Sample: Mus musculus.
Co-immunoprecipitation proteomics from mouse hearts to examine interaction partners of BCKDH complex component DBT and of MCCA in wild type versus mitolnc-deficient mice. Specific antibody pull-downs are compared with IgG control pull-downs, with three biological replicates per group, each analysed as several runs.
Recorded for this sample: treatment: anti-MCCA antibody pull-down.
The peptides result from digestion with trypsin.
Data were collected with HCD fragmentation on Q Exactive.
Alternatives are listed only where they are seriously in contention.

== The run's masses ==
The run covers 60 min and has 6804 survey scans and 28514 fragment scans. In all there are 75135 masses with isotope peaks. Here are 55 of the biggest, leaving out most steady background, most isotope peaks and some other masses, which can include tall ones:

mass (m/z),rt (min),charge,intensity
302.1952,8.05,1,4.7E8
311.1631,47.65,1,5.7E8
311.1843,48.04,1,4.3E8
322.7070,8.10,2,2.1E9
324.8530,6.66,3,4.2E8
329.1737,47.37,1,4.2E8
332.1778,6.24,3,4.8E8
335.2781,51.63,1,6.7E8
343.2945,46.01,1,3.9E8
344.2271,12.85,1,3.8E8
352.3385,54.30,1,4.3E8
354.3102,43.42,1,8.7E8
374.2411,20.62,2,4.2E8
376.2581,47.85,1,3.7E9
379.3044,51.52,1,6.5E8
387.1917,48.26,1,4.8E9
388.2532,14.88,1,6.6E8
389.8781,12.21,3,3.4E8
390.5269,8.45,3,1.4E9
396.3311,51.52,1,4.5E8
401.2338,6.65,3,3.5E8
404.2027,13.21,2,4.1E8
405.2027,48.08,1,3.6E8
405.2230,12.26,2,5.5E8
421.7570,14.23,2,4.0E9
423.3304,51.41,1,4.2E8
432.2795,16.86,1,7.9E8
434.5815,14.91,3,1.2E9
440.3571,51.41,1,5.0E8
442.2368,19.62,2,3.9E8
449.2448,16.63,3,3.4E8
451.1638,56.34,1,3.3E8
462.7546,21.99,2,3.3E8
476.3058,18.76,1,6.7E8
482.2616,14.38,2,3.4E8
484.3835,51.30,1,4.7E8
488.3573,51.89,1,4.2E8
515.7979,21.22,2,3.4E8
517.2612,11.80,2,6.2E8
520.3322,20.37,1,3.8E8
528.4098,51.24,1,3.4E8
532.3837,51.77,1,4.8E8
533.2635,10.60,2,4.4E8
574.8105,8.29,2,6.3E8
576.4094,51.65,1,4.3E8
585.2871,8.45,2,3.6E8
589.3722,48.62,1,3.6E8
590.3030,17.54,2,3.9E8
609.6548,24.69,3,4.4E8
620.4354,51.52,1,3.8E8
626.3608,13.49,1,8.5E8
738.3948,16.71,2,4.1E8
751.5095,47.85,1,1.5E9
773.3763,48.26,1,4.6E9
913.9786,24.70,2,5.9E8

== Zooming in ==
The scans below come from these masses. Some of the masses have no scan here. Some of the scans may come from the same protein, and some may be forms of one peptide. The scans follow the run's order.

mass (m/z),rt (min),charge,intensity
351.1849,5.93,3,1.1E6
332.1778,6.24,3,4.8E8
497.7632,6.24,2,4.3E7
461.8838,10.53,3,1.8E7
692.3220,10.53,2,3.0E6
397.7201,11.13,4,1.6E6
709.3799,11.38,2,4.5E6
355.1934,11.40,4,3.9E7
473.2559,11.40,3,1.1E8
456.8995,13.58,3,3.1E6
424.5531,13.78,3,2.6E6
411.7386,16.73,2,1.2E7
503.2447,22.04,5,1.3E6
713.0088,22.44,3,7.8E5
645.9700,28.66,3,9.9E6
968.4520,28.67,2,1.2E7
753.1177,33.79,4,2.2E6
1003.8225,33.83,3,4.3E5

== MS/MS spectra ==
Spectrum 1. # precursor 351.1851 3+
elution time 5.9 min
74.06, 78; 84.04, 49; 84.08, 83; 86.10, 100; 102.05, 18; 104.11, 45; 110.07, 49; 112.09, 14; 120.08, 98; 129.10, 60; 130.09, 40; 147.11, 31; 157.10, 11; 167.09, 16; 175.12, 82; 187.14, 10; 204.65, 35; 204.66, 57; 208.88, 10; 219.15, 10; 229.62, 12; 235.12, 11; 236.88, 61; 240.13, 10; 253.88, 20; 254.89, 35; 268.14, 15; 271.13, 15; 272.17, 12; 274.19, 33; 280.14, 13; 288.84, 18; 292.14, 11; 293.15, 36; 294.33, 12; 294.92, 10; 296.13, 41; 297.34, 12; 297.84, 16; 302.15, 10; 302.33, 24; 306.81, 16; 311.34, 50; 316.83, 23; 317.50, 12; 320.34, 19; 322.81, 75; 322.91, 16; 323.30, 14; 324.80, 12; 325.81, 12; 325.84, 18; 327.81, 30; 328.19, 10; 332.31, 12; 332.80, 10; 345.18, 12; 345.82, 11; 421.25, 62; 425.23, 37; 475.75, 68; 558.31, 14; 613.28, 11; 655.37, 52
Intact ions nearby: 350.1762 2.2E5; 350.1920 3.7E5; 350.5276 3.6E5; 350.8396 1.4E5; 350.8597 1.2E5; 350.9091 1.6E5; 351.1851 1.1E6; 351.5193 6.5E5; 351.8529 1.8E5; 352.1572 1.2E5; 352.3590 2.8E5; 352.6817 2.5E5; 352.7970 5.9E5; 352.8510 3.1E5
Putative peptide: TTH(cam)PHFVR
Certainty: 0.90
Explained peaks:
74.06: a1
110.07: immonium H
112.09: immonium R-NH3
120.08: immonium F
175.12: y1
274.19: y2
317.50: y7³⁺
328.19: y5²⁺
345.18: precursor-H2O³⁺
421.25: y3
425.23: y6²⁺
475.75: y7²⁺
558.31: y4
613.28: b5-H2O
655.37: y5

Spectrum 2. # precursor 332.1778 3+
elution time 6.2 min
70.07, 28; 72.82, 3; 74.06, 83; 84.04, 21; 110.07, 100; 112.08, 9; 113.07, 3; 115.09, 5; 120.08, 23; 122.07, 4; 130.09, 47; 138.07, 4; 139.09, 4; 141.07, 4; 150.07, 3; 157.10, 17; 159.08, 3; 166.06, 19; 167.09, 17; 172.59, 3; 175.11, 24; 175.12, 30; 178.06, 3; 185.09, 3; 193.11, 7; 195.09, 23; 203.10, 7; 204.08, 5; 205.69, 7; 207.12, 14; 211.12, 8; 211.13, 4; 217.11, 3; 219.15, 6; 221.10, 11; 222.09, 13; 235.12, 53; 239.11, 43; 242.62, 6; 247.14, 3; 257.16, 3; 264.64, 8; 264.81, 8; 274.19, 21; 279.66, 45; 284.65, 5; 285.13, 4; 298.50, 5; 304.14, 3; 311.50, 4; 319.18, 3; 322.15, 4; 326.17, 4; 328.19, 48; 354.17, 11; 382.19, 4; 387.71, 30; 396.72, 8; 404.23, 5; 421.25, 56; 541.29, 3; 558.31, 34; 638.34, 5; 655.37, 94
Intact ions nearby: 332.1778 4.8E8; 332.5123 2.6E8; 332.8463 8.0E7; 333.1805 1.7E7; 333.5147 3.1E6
Relative to scan 1, this peptide measures about 57.02 Da lighter. The peaks in common include that scan's y1, y2, y3, y4, y5 and y5²⁺. Moved by the same mass, divided by the ion's charge: that scan's y6²⁺ to 396.72, y7³⁺ to 298.50.
Putative peptide: TTHPHFVR
Certainty: 0.99
Explained peaks:
70.07: immonium P
74.06: a1
110.07: immonium H
120.08: immonium F
175.11: a2
175.12: y1
185.09: b2-H2O
203.10: b2
207.12: internal-HP-CO
211.12: internal-TH-CO
211.13: y3²⁺
219.15: internal-FV-CO
221.10: internal-TH-H2O
235.12: internal-HP
239.11: internal-TH
247.14: internal-FV
257.16: y2-NH3
264.81: y6³⁺
274.19: y2
279.66: y4²⁺
285.13: internal-HF
298.50: y7³⁺
322.15: b3-H2O
326.17: precursor-H2O³⁺
328.19: y5²⁺
382.19: internal-PHF
396.72: y6²⁺
404.23: y3-NH3
421.25: y3
541.29: y4-NH3
558.31: y4
638.34: y5-NH3
655.37: y5

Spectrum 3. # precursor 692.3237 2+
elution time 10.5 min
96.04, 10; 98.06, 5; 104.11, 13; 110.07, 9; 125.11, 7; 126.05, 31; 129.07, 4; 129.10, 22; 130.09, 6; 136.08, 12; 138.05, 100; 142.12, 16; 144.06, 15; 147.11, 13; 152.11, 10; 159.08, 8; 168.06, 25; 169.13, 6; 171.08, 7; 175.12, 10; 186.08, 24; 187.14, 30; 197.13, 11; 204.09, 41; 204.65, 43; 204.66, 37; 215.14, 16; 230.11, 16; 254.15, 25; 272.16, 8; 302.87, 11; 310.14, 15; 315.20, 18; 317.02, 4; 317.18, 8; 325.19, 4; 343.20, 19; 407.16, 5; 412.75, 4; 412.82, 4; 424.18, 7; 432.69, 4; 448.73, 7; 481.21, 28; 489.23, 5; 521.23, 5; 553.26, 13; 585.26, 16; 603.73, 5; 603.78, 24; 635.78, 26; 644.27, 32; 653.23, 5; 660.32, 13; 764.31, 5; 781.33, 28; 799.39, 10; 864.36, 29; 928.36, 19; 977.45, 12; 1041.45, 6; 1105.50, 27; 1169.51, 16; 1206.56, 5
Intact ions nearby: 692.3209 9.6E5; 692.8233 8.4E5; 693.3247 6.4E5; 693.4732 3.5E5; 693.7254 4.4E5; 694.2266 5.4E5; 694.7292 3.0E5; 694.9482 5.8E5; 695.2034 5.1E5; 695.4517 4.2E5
Putative peptide: LTGAIM(ox)HYGNM(diox)K
Certainty: 0.90
Explained peaks:
110.07: immonium H
129.10: y1-H2O
130.09: y1-NH3
136.08: immonium Y
147.11: y1
187.14: a2
197.13: b2-H2O
215.14: b2
230.11: internal-TGA
254.15: b3-H2O
272.16: b3
310.14: y2
315.20: a4
325.19: b4-H2O
343.20: b4
407.16: y3-NH3
424.18: y3
481.21: y4
489.23: y8-CH4SO²⁺
521.23: y8²⁺
553.26: y10-CH4SO²⁺
585.26: y10²⁺
603.78: y11-CH4SO²⁺
635.78: y11²⁺
644.27: y5
660.32: precursor-CH4SO²⁺
764.31: y6-NH3
781.33: y6
864.36: y7-CH4SO
928.36: y7
977.45: y8-CH4SO
1041.45: y8
1105.50: y10-CH4SO
1169.51: y10
1206.56: y11-CH4SO

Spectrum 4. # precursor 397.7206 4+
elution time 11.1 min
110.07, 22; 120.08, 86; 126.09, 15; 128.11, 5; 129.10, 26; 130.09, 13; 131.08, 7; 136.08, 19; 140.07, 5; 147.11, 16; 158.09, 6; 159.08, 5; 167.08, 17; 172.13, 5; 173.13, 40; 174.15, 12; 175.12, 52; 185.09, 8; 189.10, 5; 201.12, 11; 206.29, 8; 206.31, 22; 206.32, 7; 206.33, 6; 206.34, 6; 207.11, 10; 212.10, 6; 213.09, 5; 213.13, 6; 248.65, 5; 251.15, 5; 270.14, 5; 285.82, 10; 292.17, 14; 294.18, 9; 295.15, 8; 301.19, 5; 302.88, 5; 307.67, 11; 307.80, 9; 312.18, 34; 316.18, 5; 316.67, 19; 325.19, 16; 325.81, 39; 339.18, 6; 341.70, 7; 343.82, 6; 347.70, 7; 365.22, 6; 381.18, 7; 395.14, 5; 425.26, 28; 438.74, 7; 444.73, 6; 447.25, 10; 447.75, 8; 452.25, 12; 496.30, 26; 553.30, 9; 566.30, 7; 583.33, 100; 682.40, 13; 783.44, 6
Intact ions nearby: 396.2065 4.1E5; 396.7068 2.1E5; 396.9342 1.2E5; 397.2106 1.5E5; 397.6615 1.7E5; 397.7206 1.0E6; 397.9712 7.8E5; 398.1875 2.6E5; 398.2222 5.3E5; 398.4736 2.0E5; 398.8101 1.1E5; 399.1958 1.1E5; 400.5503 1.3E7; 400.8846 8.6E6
Putative peptide: (ac)-KKGSSFQTVSALHR
Certainty: 0.30
Other contenders: KK(ac)GSSFQTVSALHR (prob. 0.05); none of these (prob. 0.65)
Explained peaks under the best match:
110.07: immonium H
120.08: immonium F
131.08: internal-SA-CO
158.09: y1-NH3
159.08: internal-SA
173.13: internal-TV-CO
175.12: y1
201.12: internal-TV
213.13: y3²⁺
248.65: y4²⁺
251.15: internal-LH
292.17: y5²⁺
295.15: y2-NH3
312.18: y2
339.18: b6²⁺
341.70: y6²⁺
425.26: y3
444.73: b8-H2O²⁺
447.25: y8-H2O²⁺
496.30: y4
566.30: y5-NH3
583.33: y5
682.40: y6
783.44: y7

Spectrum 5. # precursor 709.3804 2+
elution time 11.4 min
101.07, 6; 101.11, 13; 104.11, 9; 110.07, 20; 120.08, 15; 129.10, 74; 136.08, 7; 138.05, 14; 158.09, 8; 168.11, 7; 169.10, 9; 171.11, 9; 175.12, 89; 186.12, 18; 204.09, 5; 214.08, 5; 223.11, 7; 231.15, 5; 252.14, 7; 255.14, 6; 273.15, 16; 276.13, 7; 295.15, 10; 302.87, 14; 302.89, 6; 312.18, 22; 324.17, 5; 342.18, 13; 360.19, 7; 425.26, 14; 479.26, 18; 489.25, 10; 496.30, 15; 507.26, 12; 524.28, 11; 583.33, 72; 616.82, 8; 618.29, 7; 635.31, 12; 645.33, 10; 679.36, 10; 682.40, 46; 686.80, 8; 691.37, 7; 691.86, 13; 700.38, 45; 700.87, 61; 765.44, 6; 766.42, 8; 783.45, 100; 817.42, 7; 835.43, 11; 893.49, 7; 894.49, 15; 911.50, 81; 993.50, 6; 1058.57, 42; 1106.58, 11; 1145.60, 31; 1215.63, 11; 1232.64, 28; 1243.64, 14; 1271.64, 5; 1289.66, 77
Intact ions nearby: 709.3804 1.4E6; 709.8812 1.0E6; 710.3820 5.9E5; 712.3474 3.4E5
Putative peptide: KGSSFQTVSALHR
Certainty: 0.99
Explained peaks:
101.07: immonium Q
101.11: a1
110.07: immonium H
120.08: immonium F
158.09: y1-NH3
168.11: b2-H2O
169.10: b2-NH3
175.12: y1
186.12: b2
255.14: b3-H2O
273.15: b3
276.13: internal-FQ
295.15: y2-NH3
312.18: y2
342.18: b4-H2O
360.19: b4
425.26: y3
479.26: a5
489.25: b5-H2O
496.30: y4
507.26: b5
583.33: y5
616.82: y11²⁺
618.29: b6-NH3
635.31: b6
645.33: y12²⁺
682.40: y6
700.38: precursor-H2O²⁺
700.87: precursor-NH3²⁺
765.44: y7-H2O
766.42: y7-NH3
783.45: y7
817.42: b8-H2O
835.43: b8
893.49: y8-H2O
911.50: y8
993.50: b10
1058.57: y9
1106.58: b11
1145.60: y10
1232.64: y11
1243.64: b12
1271.64: y12-H2O
1289.66: y12

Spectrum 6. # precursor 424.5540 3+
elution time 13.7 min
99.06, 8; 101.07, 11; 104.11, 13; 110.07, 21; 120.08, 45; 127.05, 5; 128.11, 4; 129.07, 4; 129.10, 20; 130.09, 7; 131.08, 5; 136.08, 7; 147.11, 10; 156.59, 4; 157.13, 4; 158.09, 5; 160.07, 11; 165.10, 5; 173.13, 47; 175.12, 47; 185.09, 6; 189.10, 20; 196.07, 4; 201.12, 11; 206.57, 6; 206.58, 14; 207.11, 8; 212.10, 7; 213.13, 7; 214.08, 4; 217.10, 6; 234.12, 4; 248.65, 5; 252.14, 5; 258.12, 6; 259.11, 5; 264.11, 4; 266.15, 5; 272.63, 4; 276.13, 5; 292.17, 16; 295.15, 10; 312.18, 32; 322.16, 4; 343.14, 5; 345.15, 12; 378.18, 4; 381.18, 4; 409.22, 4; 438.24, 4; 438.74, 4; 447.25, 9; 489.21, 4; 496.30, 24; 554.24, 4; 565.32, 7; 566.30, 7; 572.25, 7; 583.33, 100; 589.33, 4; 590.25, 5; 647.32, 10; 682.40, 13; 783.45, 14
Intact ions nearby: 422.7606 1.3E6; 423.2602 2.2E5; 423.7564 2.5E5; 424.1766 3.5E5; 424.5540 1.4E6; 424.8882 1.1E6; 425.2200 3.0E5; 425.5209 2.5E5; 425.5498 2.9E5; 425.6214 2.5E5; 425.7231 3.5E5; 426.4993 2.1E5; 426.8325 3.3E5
Relative to scan 5, this peptide measures about 146.11 Da lighter. The peaks in common include that scan's y1, y2, y4, y5, y6 and y7. Shifted by that mass: that scan's b3 to 127.05 (b2 here), b4 to 214.08 (b3 here), b6 to 489.21 (b5 here).
Putative peptide: GS(-h2o)SFQTVSALHR
Certainty: 0.65
Other contenders: GSS(-h2o)FQTVSALHR (prob. 0.20)
Explained peaks under the best match:
99.06: a2
101.07: immonium Q
110.07: immonium H
120.08: immonium F
127.05: b2
156.59: y2²⁺
158.09: y1-NH3
173.13: internal-TV-CO
175.12: y1
196.07: b3-H2O
201.12: internal-TV
213.13: y3²⁺
214.08: b3
248.65: y4²⁺
276.13: internal-FQ
292.17: y5²⁺
295.15: y2-NH3
312.18: y2
343.14: b4-H2O
409.22: internal-SALH
447.25: y8-H2O²⁺
489.21: b5
496.30: y4
565.32: y5-H2O
566.30: y5-NH3
572.25: b6-H2O
583.33: y5
590.25: b6
682.40: y6
783.45: y7

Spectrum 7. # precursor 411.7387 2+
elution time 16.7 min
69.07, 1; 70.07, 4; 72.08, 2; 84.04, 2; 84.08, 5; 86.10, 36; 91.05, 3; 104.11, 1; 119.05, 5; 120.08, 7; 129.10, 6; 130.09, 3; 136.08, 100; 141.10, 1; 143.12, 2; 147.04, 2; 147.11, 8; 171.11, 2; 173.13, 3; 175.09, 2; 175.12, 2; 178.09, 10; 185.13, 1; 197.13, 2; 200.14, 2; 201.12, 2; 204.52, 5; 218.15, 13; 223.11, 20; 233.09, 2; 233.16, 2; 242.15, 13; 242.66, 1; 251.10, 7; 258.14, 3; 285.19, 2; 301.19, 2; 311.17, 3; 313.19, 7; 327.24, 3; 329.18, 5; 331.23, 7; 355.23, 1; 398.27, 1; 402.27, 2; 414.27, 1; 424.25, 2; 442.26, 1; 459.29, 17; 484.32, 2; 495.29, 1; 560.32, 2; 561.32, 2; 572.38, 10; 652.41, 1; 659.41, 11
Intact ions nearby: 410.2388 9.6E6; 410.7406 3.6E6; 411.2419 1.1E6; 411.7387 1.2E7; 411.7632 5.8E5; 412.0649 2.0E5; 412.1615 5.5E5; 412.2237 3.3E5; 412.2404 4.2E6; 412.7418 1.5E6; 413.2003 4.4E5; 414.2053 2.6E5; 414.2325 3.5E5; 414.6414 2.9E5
Putative peptide: YSIGALAK
Certainty: 0.99
Explained peaks:
84.08: immonium K-NH3
86.10: immonium L/I
129.10: y1-H2O
130.09: y1-NH3
136.08: immonium Y
143.12: internal-IG-CO
147.11: y1
171.11: internal-IG
185.13: internal-AL
200.14: y2-H2O
201.12: y2-NH3
218.15: y2
223.11: a2
233.09: b2-H2O
242.15: internal-IGA
251.10: b2
258.14: internal-SIG
313.19: internal-GALA
329.18: internal-SIGA
331.23: y3
355.23: internal-IGAL
402.27: y4
442.26: y5-NH3
459.29: y5
572.38: y6
659.41: y7

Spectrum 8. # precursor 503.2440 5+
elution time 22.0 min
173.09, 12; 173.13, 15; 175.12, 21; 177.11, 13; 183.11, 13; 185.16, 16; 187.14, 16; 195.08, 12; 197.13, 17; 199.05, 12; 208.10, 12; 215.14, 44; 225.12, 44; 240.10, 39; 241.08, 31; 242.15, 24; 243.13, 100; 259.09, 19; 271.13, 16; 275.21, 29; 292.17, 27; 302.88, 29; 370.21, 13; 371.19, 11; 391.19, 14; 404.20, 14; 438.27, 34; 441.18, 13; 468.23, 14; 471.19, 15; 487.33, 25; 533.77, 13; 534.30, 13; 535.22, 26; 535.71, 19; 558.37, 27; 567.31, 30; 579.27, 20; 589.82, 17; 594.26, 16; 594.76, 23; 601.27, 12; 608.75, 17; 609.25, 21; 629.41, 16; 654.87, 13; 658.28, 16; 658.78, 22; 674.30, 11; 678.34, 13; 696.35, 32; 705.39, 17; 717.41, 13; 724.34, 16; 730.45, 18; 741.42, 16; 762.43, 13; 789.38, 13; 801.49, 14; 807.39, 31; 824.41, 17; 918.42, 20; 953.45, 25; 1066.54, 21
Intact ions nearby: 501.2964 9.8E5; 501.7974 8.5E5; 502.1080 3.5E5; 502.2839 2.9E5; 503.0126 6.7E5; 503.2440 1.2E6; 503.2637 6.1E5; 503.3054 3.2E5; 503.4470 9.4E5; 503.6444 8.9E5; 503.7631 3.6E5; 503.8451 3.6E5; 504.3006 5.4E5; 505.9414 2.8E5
Putative peptide: LQQ(deam)FFNHHM(ox)FVLEQEEYKK
Certainty: 0.55
Other contenders: LQQFFN(deam)HHM(ox)FVLEQEEYKK (prob. 0.25); LQ(deam)QFFNHHM(ox)FVLEQEEYKK (prob. 0.15)
Explained peaks under the best match:
225.12: b2-NH3
242.15: b2
275.21: y2
371.19: b3
404.20: y6-NH3²⁺
438.27: y3
468.23: y7-H2O²⁺
533.77: y8²⁺
567.31: y4
674.30: b10²⁺
678.34: y5-H2O
696.35: y5
807.39: y6-NH3
824.41: y6
953.45: y7
1066.54: y8

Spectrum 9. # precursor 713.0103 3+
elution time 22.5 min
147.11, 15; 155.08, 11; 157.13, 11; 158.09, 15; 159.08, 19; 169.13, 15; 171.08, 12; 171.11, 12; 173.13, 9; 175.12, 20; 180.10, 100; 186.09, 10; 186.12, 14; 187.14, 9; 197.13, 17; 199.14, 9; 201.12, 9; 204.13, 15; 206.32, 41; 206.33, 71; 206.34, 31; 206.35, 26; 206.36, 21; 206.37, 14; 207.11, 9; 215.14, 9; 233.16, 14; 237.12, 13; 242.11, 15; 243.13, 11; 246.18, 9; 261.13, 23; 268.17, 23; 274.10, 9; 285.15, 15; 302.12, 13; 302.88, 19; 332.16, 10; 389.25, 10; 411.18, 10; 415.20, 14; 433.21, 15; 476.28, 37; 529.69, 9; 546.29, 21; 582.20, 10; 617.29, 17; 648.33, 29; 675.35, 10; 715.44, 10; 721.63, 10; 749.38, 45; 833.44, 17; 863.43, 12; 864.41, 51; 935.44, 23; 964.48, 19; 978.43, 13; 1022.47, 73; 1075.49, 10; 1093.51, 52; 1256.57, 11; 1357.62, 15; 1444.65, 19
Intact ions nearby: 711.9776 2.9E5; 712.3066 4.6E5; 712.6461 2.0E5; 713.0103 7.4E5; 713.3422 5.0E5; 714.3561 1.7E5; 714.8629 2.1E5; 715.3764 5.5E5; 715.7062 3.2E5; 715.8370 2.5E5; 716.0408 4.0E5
Putative peptide: LM(ox)ATLFSTYASADTGDSGKGK
Certainty: 0.99
Explained peaks:
147.11: y1
186.12: y2-H2O
197.13: b2-CH4SO
204.13: y2
261.13: b2
268.17: b3-CH4SO
274.10: internal-SAD
332.16: b3
389.25: y4
415.20: b4-H2O
433.21: b4
476.28: y5
546.29: b5
648.33: y7
675.35: b6-H2O
749.38: y8
863.43: b8-H2O
864.41: y9
935.44: y10
1022.47: y11
1075.49: y12-H2O
1093.51: y12
1256.57: y13
1357.62: y14
1444.65: y15

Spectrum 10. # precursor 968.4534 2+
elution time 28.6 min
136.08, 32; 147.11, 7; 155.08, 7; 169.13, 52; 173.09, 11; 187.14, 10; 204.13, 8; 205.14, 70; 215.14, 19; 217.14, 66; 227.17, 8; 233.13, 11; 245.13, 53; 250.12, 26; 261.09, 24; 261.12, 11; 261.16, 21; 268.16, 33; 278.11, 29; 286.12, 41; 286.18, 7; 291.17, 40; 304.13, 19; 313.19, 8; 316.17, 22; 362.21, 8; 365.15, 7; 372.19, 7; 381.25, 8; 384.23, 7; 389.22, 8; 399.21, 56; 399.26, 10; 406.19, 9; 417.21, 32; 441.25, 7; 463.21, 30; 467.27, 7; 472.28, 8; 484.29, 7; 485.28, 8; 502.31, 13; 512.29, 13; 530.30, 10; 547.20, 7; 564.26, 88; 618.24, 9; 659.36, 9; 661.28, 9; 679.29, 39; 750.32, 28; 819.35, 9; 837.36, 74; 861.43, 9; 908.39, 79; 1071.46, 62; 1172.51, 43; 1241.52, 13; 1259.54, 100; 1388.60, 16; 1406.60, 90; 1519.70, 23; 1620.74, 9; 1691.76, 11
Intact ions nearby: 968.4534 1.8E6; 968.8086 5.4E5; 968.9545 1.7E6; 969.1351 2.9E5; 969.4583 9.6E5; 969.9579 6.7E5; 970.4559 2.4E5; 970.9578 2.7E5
Putative peptide: LMATLFSTYASADTGDSGK
Certainty: 0.99
Explained peaks:
136.08: immonium Y
147.11: y1
155.08: internal-AT-H2O
173.09: internal-AT
187.14: internal-TL-CO
204.13: y2
215.14: internal-TL
217.14: a2
245.13: b2
268.16: internal-ATL-H2O
286.12: internal-MAT-H2O
286.18: internal-ATL
291.17: y3
304.13: internal-MAT
316.17: b3
362.21: internal-TLF
389.22: a4
399.21: b4-H2O
406.19: y4
417.21: b4
463.21: y5
502.31: a5
512.29: b5-H2O
530.30: b5
564.26: y6
659.36: b6-H2O
661.28: y7-H2O
679.29: y7
750.32: y8
819.35: y9-H2O
837.36: y9
908.39: y10
1071.46: y11
1172.51: y12
1241.52: y13-H2O
1259.54: y13
1388.60: y14-H2O
1406.60: y14
1519.70: y15
1620.74: y16
1691.76: y17

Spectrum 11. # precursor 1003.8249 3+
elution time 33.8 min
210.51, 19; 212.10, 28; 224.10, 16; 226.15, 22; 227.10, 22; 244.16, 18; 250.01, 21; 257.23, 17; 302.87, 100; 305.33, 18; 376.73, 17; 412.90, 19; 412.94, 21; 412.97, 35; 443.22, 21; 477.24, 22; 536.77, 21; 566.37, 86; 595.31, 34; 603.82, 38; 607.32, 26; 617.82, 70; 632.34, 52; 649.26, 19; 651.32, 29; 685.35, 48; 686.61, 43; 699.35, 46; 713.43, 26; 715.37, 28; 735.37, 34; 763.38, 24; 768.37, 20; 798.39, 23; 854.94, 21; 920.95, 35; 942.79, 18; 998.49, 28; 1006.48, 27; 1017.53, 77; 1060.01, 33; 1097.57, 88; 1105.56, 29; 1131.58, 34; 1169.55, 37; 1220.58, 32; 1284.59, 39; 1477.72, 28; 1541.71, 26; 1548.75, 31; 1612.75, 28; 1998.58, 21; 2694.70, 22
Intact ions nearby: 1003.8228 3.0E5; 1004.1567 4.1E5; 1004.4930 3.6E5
Putative peptide: GKQEAHFSLVHYAGTVDYNIM(ox)GWLEK
Certainty: 0.99
Explained peaks:
443.22: b4
617.82: b11²⁺
632.34: y5
651.32: b6
699.35: b12²⁺
715.37: y6-CH4SO
763.38: b14²⁺
798.39: b7
854.94: b16-NH3²⁺
920.95: b17²⁺
998.49: b9
1006.48: y8
1097.57: b10
1105.56: y9-CH4SO
1169.55: y9
1220.58: y10-CH4SO
1284.59: y10
1477.72: y13-CH4SO
1541.71: y13
1548.75: y14-CH4SO
1612.75: y14

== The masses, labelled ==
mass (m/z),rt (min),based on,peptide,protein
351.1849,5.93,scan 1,TTH(cam)PHFVR,Myh6 (or a close relative)
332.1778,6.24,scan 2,TTHPHFVR,Myh6 (or a close relative)
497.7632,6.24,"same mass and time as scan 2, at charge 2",TTHPHFVR,Myh6 (or a close relative)
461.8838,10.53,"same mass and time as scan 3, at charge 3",LTGAIM(ox)HYGNM(diox)K,Myh6
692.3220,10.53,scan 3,LTGAIM(ox)HYGNM(diox)K,Myh6
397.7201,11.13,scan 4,(ac)-KKGSSFQTVSALHR (only a guess),"Myh6 (or a close relative), if the peptide is right"
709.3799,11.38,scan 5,KGSSFQTVSALHR,Myh6 (or a close relative)
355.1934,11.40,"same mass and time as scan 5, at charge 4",KGSSFQTVSALHR,Myh6 (or a close relative)
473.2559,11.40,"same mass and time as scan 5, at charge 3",KGSSFQTVSALHR,Myh6 (or a close relative)
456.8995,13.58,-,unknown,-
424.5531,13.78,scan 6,GS(-h2o)SFQTVSALHR (site uncertain),Myh6 (or a close relative)
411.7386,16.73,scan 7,YSIGALAK,Myh6
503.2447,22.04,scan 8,LQQ(deam)FFNHHM(ox)FVLEQEEYKK (site uncertain),Myh6 (or a close relative)
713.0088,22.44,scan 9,LM(ox)ATLFSTYASADTGDSGKGK,Myh6
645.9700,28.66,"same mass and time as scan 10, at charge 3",LMATLFSTYASADTGDSGK,Myh6
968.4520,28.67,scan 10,LMATLFSTYASADTGDSGK,Myh6
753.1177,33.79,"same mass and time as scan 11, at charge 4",GKQEAHFSLVHYAGTVDYNIM(ox)GWLEK,Myh6
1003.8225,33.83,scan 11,GKQEAHFSLVHYAGTVDYNIM(ox)GWLEK,Myh6

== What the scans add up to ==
- Scans 1, 2, 3, 5, 6, 7, 8, 9, 10 and 11: 9 peptides of Myosin-6 (Myh6, Q02566). These scans cover residues 353-364, 423-430, 486-504, 572-597, 617-637, 642-654 and 666-673 of its 1938 residues. 4 of the peptides could also come from a close relative. Scan 4 may belong here too.